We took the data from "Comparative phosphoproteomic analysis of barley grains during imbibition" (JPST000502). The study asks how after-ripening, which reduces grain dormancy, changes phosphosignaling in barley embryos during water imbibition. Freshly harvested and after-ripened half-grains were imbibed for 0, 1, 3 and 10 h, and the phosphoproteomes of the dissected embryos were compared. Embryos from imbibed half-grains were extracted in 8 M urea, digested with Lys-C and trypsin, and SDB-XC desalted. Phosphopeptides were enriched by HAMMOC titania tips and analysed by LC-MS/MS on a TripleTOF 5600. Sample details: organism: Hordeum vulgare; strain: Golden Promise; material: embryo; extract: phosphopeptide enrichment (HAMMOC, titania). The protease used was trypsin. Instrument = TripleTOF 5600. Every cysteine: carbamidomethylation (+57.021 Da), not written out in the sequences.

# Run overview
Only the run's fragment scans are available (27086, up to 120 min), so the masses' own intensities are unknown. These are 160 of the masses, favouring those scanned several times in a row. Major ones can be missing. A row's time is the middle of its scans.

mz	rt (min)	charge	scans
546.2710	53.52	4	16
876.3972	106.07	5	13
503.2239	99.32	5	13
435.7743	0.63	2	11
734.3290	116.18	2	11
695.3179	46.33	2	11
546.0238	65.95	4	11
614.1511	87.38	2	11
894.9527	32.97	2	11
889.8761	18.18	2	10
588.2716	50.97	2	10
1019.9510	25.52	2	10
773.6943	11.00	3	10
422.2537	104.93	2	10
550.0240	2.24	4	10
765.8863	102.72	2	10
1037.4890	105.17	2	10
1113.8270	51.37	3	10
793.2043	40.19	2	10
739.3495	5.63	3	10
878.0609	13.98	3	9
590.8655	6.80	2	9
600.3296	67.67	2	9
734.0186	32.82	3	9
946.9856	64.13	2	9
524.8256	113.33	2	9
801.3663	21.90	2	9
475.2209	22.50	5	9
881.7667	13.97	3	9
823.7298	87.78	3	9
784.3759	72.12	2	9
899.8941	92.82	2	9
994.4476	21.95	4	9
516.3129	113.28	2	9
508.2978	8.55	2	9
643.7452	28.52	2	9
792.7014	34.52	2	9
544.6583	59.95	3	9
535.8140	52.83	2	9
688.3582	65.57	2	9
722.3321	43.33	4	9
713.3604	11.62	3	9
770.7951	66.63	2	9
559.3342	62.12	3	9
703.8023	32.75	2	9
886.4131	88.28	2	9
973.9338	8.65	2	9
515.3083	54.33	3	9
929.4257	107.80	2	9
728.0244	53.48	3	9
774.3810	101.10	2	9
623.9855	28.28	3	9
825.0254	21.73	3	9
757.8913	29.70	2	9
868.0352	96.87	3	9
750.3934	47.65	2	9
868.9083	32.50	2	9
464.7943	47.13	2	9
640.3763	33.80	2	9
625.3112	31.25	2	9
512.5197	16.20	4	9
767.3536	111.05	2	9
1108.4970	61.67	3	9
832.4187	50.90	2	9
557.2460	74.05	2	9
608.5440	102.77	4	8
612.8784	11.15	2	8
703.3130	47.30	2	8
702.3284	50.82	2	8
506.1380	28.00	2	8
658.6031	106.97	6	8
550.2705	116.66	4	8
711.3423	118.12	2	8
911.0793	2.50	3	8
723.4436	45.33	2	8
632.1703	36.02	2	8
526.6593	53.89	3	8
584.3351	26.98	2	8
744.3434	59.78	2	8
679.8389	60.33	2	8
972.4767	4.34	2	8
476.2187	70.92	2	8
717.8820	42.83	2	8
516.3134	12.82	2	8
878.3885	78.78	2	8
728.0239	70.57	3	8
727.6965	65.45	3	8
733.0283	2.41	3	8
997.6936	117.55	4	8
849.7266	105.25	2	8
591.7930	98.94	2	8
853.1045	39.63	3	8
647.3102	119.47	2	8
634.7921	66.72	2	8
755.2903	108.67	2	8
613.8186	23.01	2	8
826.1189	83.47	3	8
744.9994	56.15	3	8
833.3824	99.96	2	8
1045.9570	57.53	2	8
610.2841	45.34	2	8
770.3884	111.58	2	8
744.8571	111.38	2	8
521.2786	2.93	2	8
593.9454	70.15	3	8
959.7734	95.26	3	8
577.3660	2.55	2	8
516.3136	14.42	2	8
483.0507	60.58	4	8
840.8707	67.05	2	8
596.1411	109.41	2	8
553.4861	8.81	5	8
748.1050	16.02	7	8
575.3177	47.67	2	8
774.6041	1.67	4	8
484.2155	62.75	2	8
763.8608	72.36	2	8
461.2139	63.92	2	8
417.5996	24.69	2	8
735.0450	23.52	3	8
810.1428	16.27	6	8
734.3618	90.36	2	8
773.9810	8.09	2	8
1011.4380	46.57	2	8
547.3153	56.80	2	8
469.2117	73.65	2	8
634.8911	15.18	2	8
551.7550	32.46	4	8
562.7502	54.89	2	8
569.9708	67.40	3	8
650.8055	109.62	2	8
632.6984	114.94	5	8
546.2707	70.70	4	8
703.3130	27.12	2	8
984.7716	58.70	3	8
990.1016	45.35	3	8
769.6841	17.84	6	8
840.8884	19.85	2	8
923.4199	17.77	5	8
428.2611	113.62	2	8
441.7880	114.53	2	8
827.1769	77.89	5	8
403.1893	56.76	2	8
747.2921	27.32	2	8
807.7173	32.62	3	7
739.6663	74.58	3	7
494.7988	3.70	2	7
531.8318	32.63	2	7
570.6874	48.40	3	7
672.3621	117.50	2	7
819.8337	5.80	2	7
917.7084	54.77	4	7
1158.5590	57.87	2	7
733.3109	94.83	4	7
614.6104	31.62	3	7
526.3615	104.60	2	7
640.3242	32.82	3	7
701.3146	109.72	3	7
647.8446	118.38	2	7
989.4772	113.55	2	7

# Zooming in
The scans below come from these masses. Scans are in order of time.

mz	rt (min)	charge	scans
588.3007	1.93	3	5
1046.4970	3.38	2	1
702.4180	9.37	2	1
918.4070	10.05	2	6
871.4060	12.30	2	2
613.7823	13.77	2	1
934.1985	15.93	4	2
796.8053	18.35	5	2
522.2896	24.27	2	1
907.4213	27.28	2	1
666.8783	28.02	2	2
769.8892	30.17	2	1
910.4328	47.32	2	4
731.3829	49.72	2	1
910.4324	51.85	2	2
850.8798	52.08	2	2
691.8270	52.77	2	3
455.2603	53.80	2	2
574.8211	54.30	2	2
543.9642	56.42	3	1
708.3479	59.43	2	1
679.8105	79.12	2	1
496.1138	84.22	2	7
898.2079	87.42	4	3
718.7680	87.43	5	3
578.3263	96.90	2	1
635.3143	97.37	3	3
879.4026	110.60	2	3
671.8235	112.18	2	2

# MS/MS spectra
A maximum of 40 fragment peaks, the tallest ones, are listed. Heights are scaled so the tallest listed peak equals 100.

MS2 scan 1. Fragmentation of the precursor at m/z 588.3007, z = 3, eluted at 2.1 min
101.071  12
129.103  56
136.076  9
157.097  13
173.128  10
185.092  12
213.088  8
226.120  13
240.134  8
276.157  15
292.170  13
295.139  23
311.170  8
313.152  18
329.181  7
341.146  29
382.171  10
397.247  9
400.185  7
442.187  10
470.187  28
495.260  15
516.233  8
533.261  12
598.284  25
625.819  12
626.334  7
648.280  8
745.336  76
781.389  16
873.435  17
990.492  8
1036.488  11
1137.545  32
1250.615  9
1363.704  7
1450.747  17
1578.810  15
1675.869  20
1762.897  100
Annotated peaks:
276.16	y2
533.26	y4
648.28	y5
745.34	y6
873.44	y7
1036.49	y8
1137.55	y9
1250.62	y10
625.82	y10²⁺
1363.70	y11
1450.75	y12
1578.81	y13
1675.87	y14
185.09	b2
313.15	b3
400.19	b4
516.23	y4-NH3
781.39	y13-NH3²⁺
295.14	b3-H2O
382.17	b4-H2O
495.26	b5-H2O
157.10	a2
1762.90	precursor
213.09	internal-PD
226.12	internal-PQ
311.17	internal-QSI-H2O
329.18	internal-QSI
341.15	internal-PDQ
470.19	internal-PDQE
598.28	internal-PDQEK
101.07	imm. Q
136.08	imm. Y
Top candidate: SPQSIITYKPDQEKE
Confidence: 0.99

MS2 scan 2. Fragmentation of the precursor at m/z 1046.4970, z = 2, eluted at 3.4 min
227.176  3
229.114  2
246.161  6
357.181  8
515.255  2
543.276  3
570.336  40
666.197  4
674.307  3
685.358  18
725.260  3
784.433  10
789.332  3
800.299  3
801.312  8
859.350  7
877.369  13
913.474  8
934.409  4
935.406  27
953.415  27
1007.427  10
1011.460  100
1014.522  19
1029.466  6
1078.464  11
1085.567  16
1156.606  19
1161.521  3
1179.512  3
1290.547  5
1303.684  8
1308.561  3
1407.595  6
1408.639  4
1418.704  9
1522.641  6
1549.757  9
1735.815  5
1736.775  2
Annotated peaks:
246.16	y2
570.34	y5
685.36	y6
784.43	y7
913.47	y8
1014.52	y9
1085.57	y10
543.28	y10²⁺
1156.61	y11
1303.68	y12
1418.70	y13
1549.76	y14
1735.82	y15
229.11	b2
357.18	b3
674.31	b5
789.33	b6
1007.43	b8
1078.46	b9
1179.51	b10
1308.56	b11
1522.64	b13
1161.52	b10-H2O
1290.55	b11-H2O
Top candidate: VEQWMDFAATEVDPNIAR
Confidence: 0.99

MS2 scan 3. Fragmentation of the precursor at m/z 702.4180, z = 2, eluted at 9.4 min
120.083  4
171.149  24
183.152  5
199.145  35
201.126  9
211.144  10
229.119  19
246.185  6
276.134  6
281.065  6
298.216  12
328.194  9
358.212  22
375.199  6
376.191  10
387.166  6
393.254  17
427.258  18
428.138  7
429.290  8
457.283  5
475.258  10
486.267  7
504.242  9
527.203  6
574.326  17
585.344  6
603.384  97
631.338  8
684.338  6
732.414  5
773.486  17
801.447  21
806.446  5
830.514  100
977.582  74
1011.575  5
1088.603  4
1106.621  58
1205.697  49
Annotated peaks:
246.19	y2
393.25	y3
603.38	y5
773.49	y7
830.51	y8
977.58	y9
1106.62	y10
1205.70	y11
199.15	b2
298.22	b3
427.26	b4
574.33	b5
631.34	b6
801.45	b8
1011.58	b10
1088.60	y10-H2O
171.15	a2
201.13	internal-VE-CO
211.14	internal-PI
229.12	internal-VE
276.13	internal-FGA
358.21	internal-PIF
457.28	internal-VPIF
475.26	internal-VVEF
120.08	imm. F
Top candidate: VVVEFGAVPIFVK
Confidence: 0.99

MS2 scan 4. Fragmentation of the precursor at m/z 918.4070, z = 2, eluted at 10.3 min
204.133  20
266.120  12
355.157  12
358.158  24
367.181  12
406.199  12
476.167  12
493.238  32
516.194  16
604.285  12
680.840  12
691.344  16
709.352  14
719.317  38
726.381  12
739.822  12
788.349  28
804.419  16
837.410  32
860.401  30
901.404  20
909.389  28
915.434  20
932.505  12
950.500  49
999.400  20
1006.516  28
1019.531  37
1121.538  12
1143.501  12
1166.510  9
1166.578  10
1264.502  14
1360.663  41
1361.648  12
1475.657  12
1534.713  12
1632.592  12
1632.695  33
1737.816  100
Annotated peaks:
204.13	y2
406.20	y4
719.32	y7
999.40	y9
1264.50	y11
739.82	y13²⁺
358.16	b3
709.35	b6
837.41	b7
950.50	b8
1632.70	b14
788.35	y8-H3PO4
691.34	b6-H2O
1019.53	b9-H3PO4
1534.71	b14-H3PO4
909.39	precursor-H2O²⁺
516.19	internal-PESSD
Top candidate: DIEITHQIS(ph)PESSDGK
Confidence: 0.99

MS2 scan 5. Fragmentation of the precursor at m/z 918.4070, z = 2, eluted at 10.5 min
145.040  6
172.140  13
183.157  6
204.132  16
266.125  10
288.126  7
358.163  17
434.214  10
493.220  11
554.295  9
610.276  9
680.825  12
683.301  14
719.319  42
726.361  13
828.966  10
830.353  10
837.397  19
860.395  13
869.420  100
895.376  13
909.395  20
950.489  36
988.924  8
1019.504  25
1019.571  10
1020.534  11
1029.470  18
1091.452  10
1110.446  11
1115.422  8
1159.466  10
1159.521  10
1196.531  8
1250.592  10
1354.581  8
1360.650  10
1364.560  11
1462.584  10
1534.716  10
The same precursor as scan 4 and at about the same time. Recurring here: that scan's b3, b7, b8, y2 and y7.
Annotated peaks:
204.13	y2
493.22	y5
719.32	y7
683.30	y12²⁺
358.16	b3
837.40	b7
950.49	b8
1029.47	y10-H3PO4
1110.45	y10-NH3
1019.50	b9-H3PO4
1196.53	b10-H2O
1534.72	b14-H3PO4
869.42	precursor-H3PO4²⁺
909.40	precursor-H2O²⁺
266.13	internal-HQ
Top candidate: DIEITHQIS(ph)PESSDGK
Confidence: 0.99

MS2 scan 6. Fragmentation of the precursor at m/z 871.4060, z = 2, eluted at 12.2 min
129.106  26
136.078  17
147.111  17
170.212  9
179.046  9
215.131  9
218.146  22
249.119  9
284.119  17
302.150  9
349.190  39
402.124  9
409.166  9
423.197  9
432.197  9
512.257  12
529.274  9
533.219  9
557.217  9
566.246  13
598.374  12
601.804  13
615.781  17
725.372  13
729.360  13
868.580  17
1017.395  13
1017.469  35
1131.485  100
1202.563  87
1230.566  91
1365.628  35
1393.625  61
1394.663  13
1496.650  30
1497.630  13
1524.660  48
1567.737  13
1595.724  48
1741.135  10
Annotated peaks:
147.11	y1
218.15	y2
349.19	y3
512.26	y4
725.37	y6
1131.49	b10
566.25	b10²⁺
1230.57	b11
615.78	b11²⁺
1393.63	b12
1524.66	b13
1595.72	b14
284.12	b3-H2O
1202.56	a11
1365.63	a12
136.08	imm. Y
Top candidate: (ac)-STAEATREENVYMAK
Confidence: 0.90

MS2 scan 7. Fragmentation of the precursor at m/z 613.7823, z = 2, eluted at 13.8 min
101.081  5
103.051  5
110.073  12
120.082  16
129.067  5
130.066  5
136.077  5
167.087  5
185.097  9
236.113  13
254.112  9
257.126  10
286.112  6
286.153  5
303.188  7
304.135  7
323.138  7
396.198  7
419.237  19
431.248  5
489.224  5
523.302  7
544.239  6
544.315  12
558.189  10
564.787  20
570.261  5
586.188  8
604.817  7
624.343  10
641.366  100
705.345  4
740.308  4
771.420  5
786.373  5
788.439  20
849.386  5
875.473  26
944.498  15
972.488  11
Annotated peaks:
544.32	y4
641.37	y5
788.44	y6
875.47	y7
570.26	y9²⁺
586.19	b5
286.15	y2-NH3
624.34	y5-NH3
771.42	y6-NH3
944.50	y8-H3PO4
254.11	b3-H3PO4
558.19	a5
564.79	precursor-H3PO4²⁺
120.08	imm. F
Top candidate: SPS(ph)SFPLQQR
Confidence: 0.85
Alternatives: S(ph)PSSFPLQQR, 0.10
Same sequence; the site is what is uncertain.

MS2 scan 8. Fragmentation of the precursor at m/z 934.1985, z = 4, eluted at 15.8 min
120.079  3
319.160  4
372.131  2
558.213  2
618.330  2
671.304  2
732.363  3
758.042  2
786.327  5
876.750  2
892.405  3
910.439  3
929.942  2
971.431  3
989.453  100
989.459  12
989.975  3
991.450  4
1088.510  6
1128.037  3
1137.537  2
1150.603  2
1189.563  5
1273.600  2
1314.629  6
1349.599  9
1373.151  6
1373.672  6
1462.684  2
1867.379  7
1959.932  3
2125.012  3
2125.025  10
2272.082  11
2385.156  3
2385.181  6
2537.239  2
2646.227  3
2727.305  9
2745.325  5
Annotated peaks:
319.16	y3
618.33	y5
732.36	y6
892.41	y7
989.45	y8
1088.51	y9
1189.56	y10
1349.60	y11
1462.68	y12
1150.60	b11
989.46	b20²⁺
2125.01	b21
2272.08	b22
758.04	b22³⁺
2385.16	b23
2646.23	b25
2745.33	b26
1373.15	b26²⁺
971.43	y8-H2O
1959.93	b20-H2O
1128.04	b22-NH3²⁺
1314.63	b25-H2O²⁺
2727.31	b26-H2O
929.94	precursor-NH3⁴⁺
1867.38	precursor²⁺
372.13	internal-PCN
558.21	internal-PCNW
786.33	internal-PCNWLD
120.08	imm. F
Top candidate: HTKPGILSMANAGPNTN(deam)GSQFFICTVPCNWLDGK
Confidence: 0.70
Alternatives: HTKPGILSMANAGPN(deam)TNGSQFFICTVPCNWLDGK, 0.15
Same sequence; the site is what is uncertain.

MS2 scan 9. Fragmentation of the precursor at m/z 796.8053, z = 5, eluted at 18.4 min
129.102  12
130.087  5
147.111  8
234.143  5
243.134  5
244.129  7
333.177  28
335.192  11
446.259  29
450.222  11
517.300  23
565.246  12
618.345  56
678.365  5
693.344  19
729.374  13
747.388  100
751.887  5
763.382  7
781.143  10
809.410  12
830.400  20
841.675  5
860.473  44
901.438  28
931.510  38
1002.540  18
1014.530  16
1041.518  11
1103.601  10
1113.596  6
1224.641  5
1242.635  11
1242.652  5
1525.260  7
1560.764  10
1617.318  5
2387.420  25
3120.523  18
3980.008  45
Annotated peaks:
147.11	y1
860.47	y8
931.51	y9
1002.54	y10
1041.52	b10
1560.76	b15
1525.26	b29²⁺
3120.52	b30
129.10	y1-H2O
130.09	y1-NH3
3980.01	precursor
Top candidate: EVLPAIPS(ph)GPSLGDFVLWKGESVNNPPPAAAWSSGPKK
Confidence: 0.30
Alternatives: EVLPAIPSGPS(ph)LGDFVLWKGESVNNPPPAAAWSSGPKK, 0.20; EVLPAIPSGPSLGDFVLWKGES(ph)VNNPPPAAAWSSGPKK, 0.10
Same sequence; the site is what is uncertain.

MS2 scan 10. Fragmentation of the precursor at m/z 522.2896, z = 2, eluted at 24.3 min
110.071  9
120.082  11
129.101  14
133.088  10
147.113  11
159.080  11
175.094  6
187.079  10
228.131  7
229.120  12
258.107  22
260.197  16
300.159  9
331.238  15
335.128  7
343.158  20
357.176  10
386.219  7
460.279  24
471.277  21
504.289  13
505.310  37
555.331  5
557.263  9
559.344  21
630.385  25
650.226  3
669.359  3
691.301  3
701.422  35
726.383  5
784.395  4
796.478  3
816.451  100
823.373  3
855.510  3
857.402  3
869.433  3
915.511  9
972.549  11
Annotated peaks:
147.11	y1
260.20	y2
331.24	y3
460.28	y4
559.34	y5
630.39	y6
701.42	y7
816.45	y8
915.51	y9
972.55	y10
228.13	b3
343.16	b4
784.40	b9
129.10	y1-H2O
229.12	internal-VE
258.11	internal-DAA
300.16	internal-AVE
357.18	internal-VDAA
Top candidate: AGVDAAVEALK
Confidence: 0.99

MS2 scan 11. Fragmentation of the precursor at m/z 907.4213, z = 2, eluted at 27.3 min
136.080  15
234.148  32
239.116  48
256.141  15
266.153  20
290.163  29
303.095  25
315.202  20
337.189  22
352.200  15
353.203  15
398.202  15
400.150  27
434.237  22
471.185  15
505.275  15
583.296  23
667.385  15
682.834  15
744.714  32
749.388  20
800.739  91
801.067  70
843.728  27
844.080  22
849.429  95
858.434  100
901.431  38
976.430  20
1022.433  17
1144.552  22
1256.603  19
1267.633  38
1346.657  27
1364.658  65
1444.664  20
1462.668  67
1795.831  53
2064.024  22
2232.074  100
Annotated peaks:
234.15	y2
1462.67	y14
239.12	b2
352.20	b3
749.39	b8
1267.63	y13-H3PO4
1364.66	y14-H3PO4
1444.66	y14-H2O
682.83	y14-H3PO4²⁺
858.43	precursor-H3PO4²⁺
Top candidate: HTLPSGGVS(ph)SSTELFSK
Confidence: 0.35
Alternatives: HTLPSGGVSS(ph)STELFSK, 0.20; HTLPSGGVSSS(ph)TELFSK, 0.15; HTLPSGGVSSST(ph)ELFSK, 0.10
Same sequence; the site is what is uncertain.

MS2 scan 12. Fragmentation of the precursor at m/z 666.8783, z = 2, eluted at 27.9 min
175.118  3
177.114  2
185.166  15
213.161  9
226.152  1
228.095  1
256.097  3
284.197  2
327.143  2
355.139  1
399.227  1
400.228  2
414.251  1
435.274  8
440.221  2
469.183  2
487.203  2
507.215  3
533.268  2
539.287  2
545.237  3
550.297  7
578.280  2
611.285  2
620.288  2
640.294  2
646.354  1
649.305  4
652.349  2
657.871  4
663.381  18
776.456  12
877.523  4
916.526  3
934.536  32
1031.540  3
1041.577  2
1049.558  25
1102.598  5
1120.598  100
Annotated peaks:
175.12	y1
435.27	y3
550.30	y4
663.38	y5
776.46	y6
877.52	y7
934.54	y8
1049.56	y9
1120.60	y10
213.16	b2
284.20	b3
399.23	b4
533.27	y4-NH3
646.35	y5-NH3
916.53	y8-H2O
1031.54	y9-H2O
1102.60	y10-H2O
539.29	b6-H2O
185.17	a2
657.87	precursor-H2O²⁺
Top candidate: VIADGTLLDFLR
Confidence: 0.99

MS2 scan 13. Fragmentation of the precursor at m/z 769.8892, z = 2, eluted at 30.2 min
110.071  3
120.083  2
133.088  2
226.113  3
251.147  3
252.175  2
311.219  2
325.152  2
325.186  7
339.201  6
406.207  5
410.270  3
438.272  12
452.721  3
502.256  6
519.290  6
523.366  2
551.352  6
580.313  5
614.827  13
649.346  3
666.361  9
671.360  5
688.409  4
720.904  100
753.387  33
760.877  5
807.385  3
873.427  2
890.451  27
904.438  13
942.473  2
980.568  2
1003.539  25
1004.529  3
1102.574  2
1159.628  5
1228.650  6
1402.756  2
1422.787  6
Annotated peaks:
406.21	y4
519.29	y5
666.36	y6
753.39	y7
890.45	y8
1003.54	y9
1159.63	y11
580.31	y11²⁺
873.43	b8
1228.65	y12-H3PO4
614.83	y12-H3PO4²⁺
339.20	b4-H3PO4
438.27	b5-H3PO4
551.35	b6-H3PO4
688.41	b7-H3PO4
720.90	precursor-H3PO4²⁺
110.07	imm. H
120.08	imm. F
Top candidate: VLS(ph)GVLHSFLSSGR
Confidence: 0.99

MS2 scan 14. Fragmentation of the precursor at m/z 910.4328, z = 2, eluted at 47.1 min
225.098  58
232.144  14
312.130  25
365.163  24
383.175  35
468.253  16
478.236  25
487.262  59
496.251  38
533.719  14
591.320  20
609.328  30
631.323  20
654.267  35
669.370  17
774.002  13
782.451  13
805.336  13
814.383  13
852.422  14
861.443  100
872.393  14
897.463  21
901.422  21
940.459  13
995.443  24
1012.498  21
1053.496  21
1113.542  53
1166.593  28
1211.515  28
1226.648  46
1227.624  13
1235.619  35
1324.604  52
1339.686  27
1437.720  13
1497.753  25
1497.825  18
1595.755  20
Annotated peaks:
232.14	y2
487.26	y5
654.27	y6
995.44	y9
1211.52	y11
1324.60	y12
1437.72	y13
1595.76	y15
225.10	b2
312.13	b3
383.18	b4
496.25	b5
609.33	b6
1166.59	b11
669.37	y7-H3PO4
782.45	y8-H3PO4
897.46	y9-H3PO4
1012.50	y10-H3PO4
1113.54	y11-H3PO4
1226.65	y12-H3PO4
365.16	b4-H2O
478.24	b5-H2O
591.32	b6-H2O
1235.62	b12-H3PO4
814.38	b16-H2O²⁺
468.25	a5
861.44	precursor-H3PO4²⁺
901.42	precursor-H2O²⁺
Top candidate: SHSAILTDDIIS(ph)PSAGR
Confidence: 0.99

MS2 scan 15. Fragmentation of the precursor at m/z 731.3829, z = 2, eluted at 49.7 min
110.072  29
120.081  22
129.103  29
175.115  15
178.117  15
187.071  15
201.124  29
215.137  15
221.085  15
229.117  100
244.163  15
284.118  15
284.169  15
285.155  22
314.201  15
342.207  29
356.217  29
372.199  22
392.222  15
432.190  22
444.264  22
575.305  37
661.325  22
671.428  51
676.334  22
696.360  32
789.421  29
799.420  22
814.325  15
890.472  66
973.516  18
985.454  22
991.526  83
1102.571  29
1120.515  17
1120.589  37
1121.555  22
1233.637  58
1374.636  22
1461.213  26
Annotated peaks:
284.17	y2
676.33	y5
789.42	y6
890.47	y7
991.53	y8
1233.64	y10
229.12	b2
342.21	b3
129.10	y1-H2O
973.52	y8-H2O
1102.57	y9-H2O
201.12	a2
314.20	a3
215.14	internal-TL
356.22	internal-LLE
110.07	imm. H
Top candidate: DLLETTLTYQHK
Confidence: 0.99

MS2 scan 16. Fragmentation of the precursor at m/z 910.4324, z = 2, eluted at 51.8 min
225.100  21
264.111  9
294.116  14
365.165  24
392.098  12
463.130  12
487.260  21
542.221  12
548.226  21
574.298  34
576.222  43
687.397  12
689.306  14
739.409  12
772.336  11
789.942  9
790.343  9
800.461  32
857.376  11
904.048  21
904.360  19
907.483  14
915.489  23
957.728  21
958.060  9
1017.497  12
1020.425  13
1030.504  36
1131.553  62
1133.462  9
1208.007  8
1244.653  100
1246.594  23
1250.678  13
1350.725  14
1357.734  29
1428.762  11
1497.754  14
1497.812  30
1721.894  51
Annotated peaks:
487.26	y5
574.30	y6
800.46	y8
915.49	y9
1030.50	y10
1131.55	y11
1244.65	y12
1357.73	y13
1428.76	y14
225.10	b2
392.10	b3
463.13	b4
576.22	b5
689.31	b6
790.34	b7
1246.59	b11
1497.81	y15-H3PO4
294.12	b3-H3PO4
772.34	b7-H2O
548.23	a5
Top candidate: SHS(ph)AILTDDIISPSAGR
Confidence: 0.98

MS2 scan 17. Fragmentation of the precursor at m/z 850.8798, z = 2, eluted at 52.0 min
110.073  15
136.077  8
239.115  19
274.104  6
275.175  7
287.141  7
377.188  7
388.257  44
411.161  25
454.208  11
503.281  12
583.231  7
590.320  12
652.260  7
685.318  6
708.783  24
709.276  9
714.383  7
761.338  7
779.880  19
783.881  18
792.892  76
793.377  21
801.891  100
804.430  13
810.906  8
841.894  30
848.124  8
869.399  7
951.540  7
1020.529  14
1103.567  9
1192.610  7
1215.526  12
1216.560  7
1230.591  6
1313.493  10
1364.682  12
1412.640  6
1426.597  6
Annotated peaks:
275.18	y3
388.26	y4
503.28	y5
590.32	y6
239.12	b2
411.16	b4
1313.49	b12
1426.60	b13
1020.53	y10-H3PO4
1192.61	y12-H3PO4
1364.68	y14-H3PO4
652.26	b7-H3PO4
1215.53	b12-H3PO4
801.89	precursor-H3PO4²⁺
274.10	internal-TGD
110.07	imm. H
Top candidate: HTGDATS(ph)FTISDLGAK
Confidence: 0.60
Alternatives: HTGDATSFT(ph)ISDLGAK, 0.30; HTGDAT(ph)SFTISDLGAK, 0.05
Same sequence; the site is what is uncertain.

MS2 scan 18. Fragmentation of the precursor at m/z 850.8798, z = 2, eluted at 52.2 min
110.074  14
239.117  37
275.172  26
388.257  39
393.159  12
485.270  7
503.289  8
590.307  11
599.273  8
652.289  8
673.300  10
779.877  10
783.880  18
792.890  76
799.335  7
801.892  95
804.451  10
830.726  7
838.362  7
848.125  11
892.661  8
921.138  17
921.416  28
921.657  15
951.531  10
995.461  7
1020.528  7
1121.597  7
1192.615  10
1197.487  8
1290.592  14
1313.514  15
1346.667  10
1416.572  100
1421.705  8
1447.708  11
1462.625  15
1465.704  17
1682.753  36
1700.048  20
Annotated peaks:
275.17	y3
388.26	y4
503.29	y5
590.31	y6
804.45	y8
951.53	y9
1290.59	y12
1462.63	y14
239.12	b2
1313.51	b12
485.27	y5-H2O
1020.53	y10-H3PO4
1121.60	y11-H3PO4
1192.62	y12-H3PO4
1465.70	y15-H3PO4
393.16	b4-H2O
799.34	b8-H3PO4
801.89	precursor-H3PO4²⁺
110.07	imm. H
Top candidate: HTGDATS(ph)FTISDLGAK
Confidence: 0.80
Alternatives: HTGDAT(ph)SFTISDLGAK, 0.15
Same sequence; the site is what is uncertain.

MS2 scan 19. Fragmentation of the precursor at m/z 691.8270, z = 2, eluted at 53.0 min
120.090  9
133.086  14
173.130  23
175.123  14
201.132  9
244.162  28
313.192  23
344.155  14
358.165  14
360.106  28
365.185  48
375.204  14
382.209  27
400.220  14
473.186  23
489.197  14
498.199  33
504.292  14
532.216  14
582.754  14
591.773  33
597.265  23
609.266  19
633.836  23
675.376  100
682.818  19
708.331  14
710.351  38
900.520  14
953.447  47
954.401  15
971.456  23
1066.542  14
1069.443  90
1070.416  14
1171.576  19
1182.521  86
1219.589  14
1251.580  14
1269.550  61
Annotated peaks:
244.16	y2
498.20	y4
597.27	y5
710.35	y6
954.40	y8
1069.44	y9
1182.52	y10
591.77	y10²⁺
1269.55	y11
313.19	y3-H3PO4
400.22	y4-H3PO4
971.46	y9-H3PO4
582.75	y10-H2O²⁺
1171.58	y11-H3PO4
173.13	a2
682.82	precursor-H2O²⁺
360.11	internal-DDE
473.19	internal-IDDE
Top candidate: LSIDDELVSS(ph)PK
Confidence: 0.95
Alternatives: LSIDDELVS(ph)SPK, 0.05
Same sequence; the site is what is uncertain.

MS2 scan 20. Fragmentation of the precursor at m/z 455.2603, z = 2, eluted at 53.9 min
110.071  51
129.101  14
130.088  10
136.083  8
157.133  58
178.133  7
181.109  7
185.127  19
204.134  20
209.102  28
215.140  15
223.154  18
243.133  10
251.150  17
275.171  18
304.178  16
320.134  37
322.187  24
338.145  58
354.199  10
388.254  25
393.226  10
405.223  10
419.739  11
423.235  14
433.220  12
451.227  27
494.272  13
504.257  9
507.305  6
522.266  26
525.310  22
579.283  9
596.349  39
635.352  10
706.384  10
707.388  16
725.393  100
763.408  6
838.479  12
Annotated peaks:
204.13	y2
275.17	y3
388.25	y4
525.31	y5
596.35	y6
725.39	y7
838.48	y8
419.74	y8²⁺
185.13	b2
522.27	b5
635.35	b6
706.38	b7
763.41	b8
129.10	y1-H2O
130.09	y1-NH3
707.39	y7-H2O
354.20	y7-H2O²⁺
504.26	b5-H2O
157.13	a2
494.27	a5
181.11	internal-AH-CO
209.10	internal-AH
215.14	internal-LE-CO
223.15	internal-HL-CO
243.13	internal-LE
251.15	internal-HL
320.13	internal-EAH-H2O
322.19	internal-AHL
338.15	internal-EAH
393.23	internal-AHLA
451.23	internal-LEAH
110.07	imm. H
Top candidate: ALEAHLAGK
Confidence: 0.99

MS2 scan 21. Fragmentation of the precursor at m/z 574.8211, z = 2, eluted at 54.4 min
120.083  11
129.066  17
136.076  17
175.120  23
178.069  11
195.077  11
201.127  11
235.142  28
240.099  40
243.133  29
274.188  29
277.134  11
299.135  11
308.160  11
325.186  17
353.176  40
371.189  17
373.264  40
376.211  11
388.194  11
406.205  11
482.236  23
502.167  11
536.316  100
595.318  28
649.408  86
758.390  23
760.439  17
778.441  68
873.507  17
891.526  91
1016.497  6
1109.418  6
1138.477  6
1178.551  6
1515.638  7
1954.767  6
Annotated peaks:
175.12	y1
274.19	y2
536.32	y4
649.41	y5
778.44	y6
891.53	y7
371.19	b3
760.44	y6-H2O
873.51	y7-H2O
240.10	b2-H2O
353.18	b3-H2O
595.32	b5-H2O
243.13	internal-LE
136.08	imm. Y
Top candidate: EQLELYVVR
Confidence: 0.99

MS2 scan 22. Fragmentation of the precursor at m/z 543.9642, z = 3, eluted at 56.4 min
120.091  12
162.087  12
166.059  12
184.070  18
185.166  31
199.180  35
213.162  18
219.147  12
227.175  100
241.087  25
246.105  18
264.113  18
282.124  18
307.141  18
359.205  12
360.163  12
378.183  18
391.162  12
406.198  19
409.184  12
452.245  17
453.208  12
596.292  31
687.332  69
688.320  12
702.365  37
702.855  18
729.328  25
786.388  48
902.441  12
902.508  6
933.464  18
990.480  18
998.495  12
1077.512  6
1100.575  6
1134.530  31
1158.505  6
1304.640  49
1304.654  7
Annotated peaks:
307.14	y2
687.33	y6
786.39	y7
933.46	y8
990.48	y9
1077.51	y10
1134.53	y11
596.29	y12²⁺
1304.64	y13
702.37	y14²⁺
227.18	b2
199.18	a2
Top candidate: LLVLGGSGFVGSHVCK
Confidence: 0.99

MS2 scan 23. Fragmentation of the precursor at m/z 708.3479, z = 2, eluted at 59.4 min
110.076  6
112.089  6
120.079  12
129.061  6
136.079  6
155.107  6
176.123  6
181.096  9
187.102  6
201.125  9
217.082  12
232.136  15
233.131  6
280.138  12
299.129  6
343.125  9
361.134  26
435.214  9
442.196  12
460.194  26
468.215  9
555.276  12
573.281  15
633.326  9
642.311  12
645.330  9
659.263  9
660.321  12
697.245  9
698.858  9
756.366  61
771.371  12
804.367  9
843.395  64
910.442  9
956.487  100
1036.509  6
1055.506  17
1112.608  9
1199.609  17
Annotated peaks:
756.37	y6
843.40	y7
956.49	y8
1199.61	y11
217.08	b2
361.13	b4
573.28	b6
660.32	b7
343.13	b4-H2O
442.20	b5-H2O
555.28	b6-H2O
642.31	b7-H2O
201.13	internal-LS
120.08	imm. F
Top candidate: DTSGVLSPYSFSR
Confidence: 0.90

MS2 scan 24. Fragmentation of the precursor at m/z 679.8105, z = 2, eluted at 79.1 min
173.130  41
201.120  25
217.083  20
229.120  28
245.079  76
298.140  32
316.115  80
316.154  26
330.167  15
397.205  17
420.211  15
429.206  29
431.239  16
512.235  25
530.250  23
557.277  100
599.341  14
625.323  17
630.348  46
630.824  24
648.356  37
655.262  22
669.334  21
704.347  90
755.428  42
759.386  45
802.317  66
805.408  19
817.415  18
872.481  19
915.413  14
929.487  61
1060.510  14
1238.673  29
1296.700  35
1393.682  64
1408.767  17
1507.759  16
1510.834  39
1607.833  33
Annotated peaks:
431.24	y5
655.26	y7
802.32	y8
915.41	y9
201.12	b2
330.17	b3
557.28	y7-H3PO4
704.35	y8-H3PO4
817.42	y9-H3PO4
1060.51	y11-H3PO4
173.13	a2
630.82	precursor-H3PO4²⁺
Top candidate: SLENLFGS(ph)GGAAR
Confidence: 0.99

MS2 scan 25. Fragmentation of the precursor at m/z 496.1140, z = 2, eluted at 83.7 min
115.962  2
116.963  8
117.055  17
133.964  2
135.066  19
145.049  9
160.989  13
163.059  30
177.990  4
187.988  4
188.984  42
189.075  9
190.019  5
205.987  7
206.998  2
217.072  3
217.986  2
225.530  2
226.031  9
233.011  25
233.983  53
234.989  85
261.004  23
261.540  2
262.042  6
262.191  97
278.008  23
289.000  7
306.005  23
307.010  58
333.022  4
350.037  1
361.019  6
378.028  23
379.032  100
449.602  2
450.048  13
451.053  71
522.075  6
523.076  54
Annotated peaks: none made
Top candidate: no peptide assigned

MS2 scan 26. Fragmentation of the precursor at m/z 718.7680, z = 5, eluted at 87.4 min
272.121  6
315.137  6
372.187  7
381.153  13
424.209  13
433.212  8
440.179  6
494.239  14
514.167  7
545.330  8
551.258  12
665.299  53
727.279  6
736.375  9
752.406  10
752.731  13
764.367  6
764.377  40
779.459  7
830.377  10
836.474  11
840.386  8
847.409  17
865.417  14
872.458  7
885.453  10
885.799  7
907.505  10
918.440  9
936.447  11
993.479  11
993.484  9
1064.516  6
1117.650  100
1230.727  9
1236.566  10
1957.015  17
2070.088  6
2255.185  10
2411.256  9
Annotated peaks:
545.33	y5
779.46	y7
836.47	y8
907.51	y9
1117.65	y11
1230.73	y12
872.46	y16²⁺
1957.02	y18
2070.09	y19
2255.19	y21
752.41	y21³⁺
2411.26	y23
885.45	y26³⁺
381.15	b4
494.24	b5
551.26	b6
665.30	b7
764.37	b8
865.42	b9
433.21	b9²⁺
936.45	b10
993.48	b11
1064.52	b12
1236.57	b14
847.41	b9-H2O
424.21	b9-H2O²⁺
918.44	b10-H2O
736.38	a8
372.19	internal-GNVT
Top candidate: HAGDLGNVTAGADGVANINVTDCHIPLAGPHSIIGR
Confidence: 0.99

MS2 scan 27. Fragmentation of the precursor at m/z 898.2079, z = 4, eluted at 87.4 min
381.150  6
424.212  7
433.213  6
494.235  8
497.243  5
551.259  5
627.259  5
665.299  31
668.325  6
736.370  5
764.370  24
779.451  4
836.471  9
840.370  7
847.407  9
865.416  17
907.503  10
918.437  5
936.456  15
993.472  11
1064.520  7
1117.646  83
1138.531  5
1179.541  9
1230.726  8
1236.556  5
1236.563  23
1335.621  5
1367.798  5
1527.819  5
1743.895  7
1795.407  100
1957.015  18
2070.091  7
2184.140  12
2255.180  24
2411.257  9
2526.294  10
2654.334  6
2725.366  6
Same neutral mass as scan 26, at another charge and at about the same time. The peaks in common include that scan's y8, y9, y11, y12, y18, y19, y21 and y23.
Annotated peaks:
779.45	y7
836.47	y8
907.50	y9
1117.65	y11
1230.73	y12
1367.80	y13
1527.82	y14
1743.90	y16
1957.02	y18
2070.09	y19
2184.14	y20
2255.18	y21
2411.26	y23
2526.29	y24
2654.33	y26
2725.37	y27
381.15	b4
494.24	b5
551.26	b6
665.30	b7
764.37	b8
865.42	b9
433.21	b9²⁺
936.46	b10
993.47	b11
497.24	b11²⁺
1064.52	b12
1179.54	b13
1236.56	b14
1335.62	b15
668.33	b15²⁺
847.41	b9-H2O
424.21	b9-H2O²⁺
918.44	b10-H2O
736.37	a8
1795.41	precursor²⁺
Top candidate: HAGDLGNVTAGADGVANINVTDCHIPLAGPHSIIGR
Confidence: 0.99

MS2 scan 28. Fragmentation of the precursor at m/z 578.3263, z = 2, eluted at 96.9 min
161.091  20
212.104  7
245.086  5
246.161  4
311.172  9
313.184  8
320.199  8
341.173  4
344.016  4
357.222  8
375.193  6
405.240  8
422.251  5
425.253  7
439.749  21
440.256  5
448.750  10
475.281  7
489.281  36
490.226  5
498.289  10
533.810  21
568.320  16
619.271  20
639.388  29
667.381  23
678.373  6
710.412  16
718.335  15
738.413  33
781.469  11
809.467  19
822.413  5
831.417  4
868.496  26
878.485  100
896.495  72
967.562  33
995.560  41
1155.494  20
Annotated peaks:
161.09	y2
357.22	b3
568.32	b6
667.38	b7
738.41	b8
809.47	b9
405.24	b9²⁺
896.50	b10
448.75	b10²⁺
995.56	b11
498.29	b11²⁺
533.81	b12²⁺
878.49	b10-H2O
439.75	b10-H2O²⁺
489.28	b11-H2O²⁺
639.39	a7
781.47	a9
868.50	a10
967.56	a11
212.10	internal-PGG
311.17	internal-PGGV
Top candidate: TVRPGGVAASVAA
Confidence: 0.99

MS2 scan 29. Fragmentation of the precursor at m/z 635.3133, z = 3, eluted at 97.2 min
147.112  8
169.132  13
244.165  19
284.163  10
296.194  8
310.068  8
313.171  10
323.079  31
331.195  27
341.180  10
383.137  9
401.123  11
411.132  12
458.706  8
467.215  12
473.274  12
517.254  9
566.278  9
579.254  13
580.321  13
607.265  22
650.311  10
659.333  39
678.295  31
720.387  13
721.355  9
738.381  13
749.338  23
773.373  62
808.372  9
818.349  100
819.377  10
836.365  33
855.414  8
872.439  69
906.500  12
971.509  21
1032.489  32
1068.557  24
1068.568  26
Annotated peaks:
147.11	y1
244.17	y2
331.20	y3
473.27	y5
659.33	y7
773.37	y8
872.44	y9
971.51	y10
1068.57	y11
411.13	b3
607.27	b5
678.30	b6
749.34	b7
836.37	b8
467.22	b9²⁺
1032.49	b10
566.28	b11²⁺
855.41	y9-NH3
580.32	b6-H3PO4
738.38	b8-H3PO4
818.35	b8-H2O
458.71	b9-NH3²⁺
383.14	a3
808.37	a8
296.19	internal-PVV
Top candidate: SRS(ph)PVAASPVVNGEAASPK
Confidence: 0.80
Alternatives: S(ph)RSPVAASPVVNGEAASPK, 0.15
Same sequence; the site is what is uncertain.

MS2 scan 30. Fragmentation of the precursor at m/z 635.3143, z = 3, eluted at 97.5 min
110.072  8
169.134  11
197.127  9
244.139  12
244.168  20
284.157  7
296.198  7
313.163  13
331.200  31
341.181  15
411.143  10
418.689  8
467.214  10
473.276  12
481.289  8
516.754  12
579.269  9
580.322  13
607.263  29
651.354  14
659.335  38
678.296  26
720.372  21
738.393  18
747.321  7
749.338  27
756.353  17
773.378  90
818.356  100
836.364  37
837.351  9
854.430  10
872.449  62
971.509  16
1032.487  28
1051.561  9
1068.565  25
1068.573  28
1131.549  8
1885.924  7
Annotated peaks:
244.17	y2
331.20	y3
473.28	y5
659.34	y7
773.38	y8
872.45	y9
971.51	y10
1068.57	y11
244.14	b2
411.14	b3
607.26	b5
678.30	b6
749.34	b7
836.36	b8
418.69	b8²⁺
467.21	b9²⁺
1032.49	b10
516.75	b10²⁺
1131.55	b11
756.35	y8-NH3
854.43	y9-H2O
1051.56	y11-NH3
313.16	b3-H3PO4
580.32	b6-H3PO4
651.35	b7-H3PO4
738.39	b8-H3PO4
818.36	b8-H2O
579.27	a5
169.13	internal-PV-CO
197.13	internal-PV
296.20	internal-PVV
Top candidate: SRS(ph)PVAASPVVNGEAASPK
Confidence: 0.95

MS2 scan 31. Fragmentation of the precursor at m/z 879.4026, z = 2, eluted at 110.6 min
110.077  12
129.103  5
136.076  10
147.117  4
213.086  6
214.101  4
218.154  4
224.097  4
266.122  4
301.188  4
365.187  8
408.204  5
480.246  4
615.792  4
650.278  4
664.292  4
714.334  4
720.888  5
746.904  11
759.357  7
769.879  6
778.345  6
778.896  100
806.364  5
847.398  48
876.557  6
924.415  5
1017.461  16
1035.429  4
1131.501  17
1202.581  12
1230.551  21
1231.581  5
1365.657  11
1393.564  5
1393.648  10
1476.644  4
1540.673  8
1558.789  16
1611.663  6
Against scan 6, the neutral mass is about 15.99 Da heavier. Shared peaks include scan 6's b10, b11, b11²⁺, b12 and y1. Shifted by that mass: scan 6's b13 to 1540.67, y3 to 365.19.
Annotated peaks:
147.12	y1
218.15	y2
365.19	y3
759.36	b7
1017.46	b9
1131.50	b10
1230.55	b11
615.79	b11²⁺
1393.65	b12
1540.67	b13
806.36	b14²⁺
129.10	y1-H2O
301.19	y3-CH4SO
213.09	b2-H2O
1202.58	a11
136.08	imm. Y
Top candidate: (ac)-STAEATREENVYM(ox)AK
Confidence: 0.99

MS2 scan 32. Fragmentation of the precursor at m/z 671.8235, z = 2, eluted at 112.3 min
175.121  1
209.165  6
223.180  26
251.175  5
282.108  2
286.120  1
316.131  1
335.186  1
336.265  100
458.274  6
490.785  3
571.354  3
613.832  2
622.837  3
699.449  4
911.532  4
Annotated peaks:
175.12	y1
458.27	y4
571.35	y5
699.45	y6
911.53	y8
490.79	y9-H3PO4²⁺
622.84	precursor-H3PO4²⁺
Top candidate: YTS(ph)PDKLPSVR
Confidence: 0.80
Alternatives: YT(ph)SPDKLPSVR, 0.05
Same sequence; the site is what is uncertain.

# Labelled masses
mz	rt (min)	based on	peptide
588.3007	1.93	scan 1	SPQSIITYKPDQEKE
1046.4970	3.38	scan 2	VEQWMDFAATEVDPNIAR
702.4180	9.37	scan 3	VVVEFGAVPIFVK
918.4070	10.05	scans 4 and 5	DIEITHQIS(ph)PESSDGK
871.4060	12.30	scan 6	(ac)-STAEATREENVYMAK
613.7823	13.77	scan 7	SPS(ph)SFPLQQR (site uncertain)
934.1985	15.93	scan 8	HTKPGILSMANAGPNTN(deam)GSQFFICTVPCNWLDGK (uncertain)
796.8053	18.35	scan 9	EVLPAIPS(ph)GPSLGDFVLWKGESVNNPPPAAAWSSGPKK (only a guess)
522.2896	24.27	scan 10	AGVDAAVEALK
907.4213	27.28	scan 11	HTLPSGGVS(ph)SSTELFSK (site uncertain)
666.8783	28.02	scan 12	VIADGTLLDFLR
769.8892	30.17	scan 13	VLS(ph)GVLHSFLSSGR
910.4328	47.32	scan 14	SHSAILTDDIIS(ph)PSAGR
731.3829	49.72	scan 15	DLLETTLTYQHK
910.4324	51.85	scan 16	SHS(ph)AILTDDIISPSAGR
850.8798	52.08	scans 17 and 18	HTGDATS(ph)FTISDLGAK (site uncertain)
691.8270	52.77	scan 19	LSIDDELVSS(ph)PK (site uncertain)
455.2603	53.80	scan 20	ALEAHLAGK
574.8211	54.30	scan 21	EQLELYVVR
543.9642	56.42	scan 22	LLVLGGSGFVGSHVCK
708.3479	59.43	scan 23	DTSGVLSPYSFSR
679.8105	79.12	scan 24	SLENLFGS(ph)GGAAR
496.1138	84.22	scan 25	no label
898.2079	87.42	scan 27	HAGDLGNVTAGADGVANINVTDCHIPLAGPHSIIGR
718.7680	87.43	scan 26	HAGDLGNVTAGADGVANINVTDCHIPLAGPHSIIGR
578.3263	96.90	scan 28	TVRPGGVAASVAA
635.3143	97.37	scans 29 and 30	SRS(ph)PVAASPVVNGEAASPK
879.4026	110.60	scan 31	(ac)-STAEATREENVYM(ox)AK
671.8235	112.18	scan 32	YTS(ph)PDKLPSVR (site uncertain)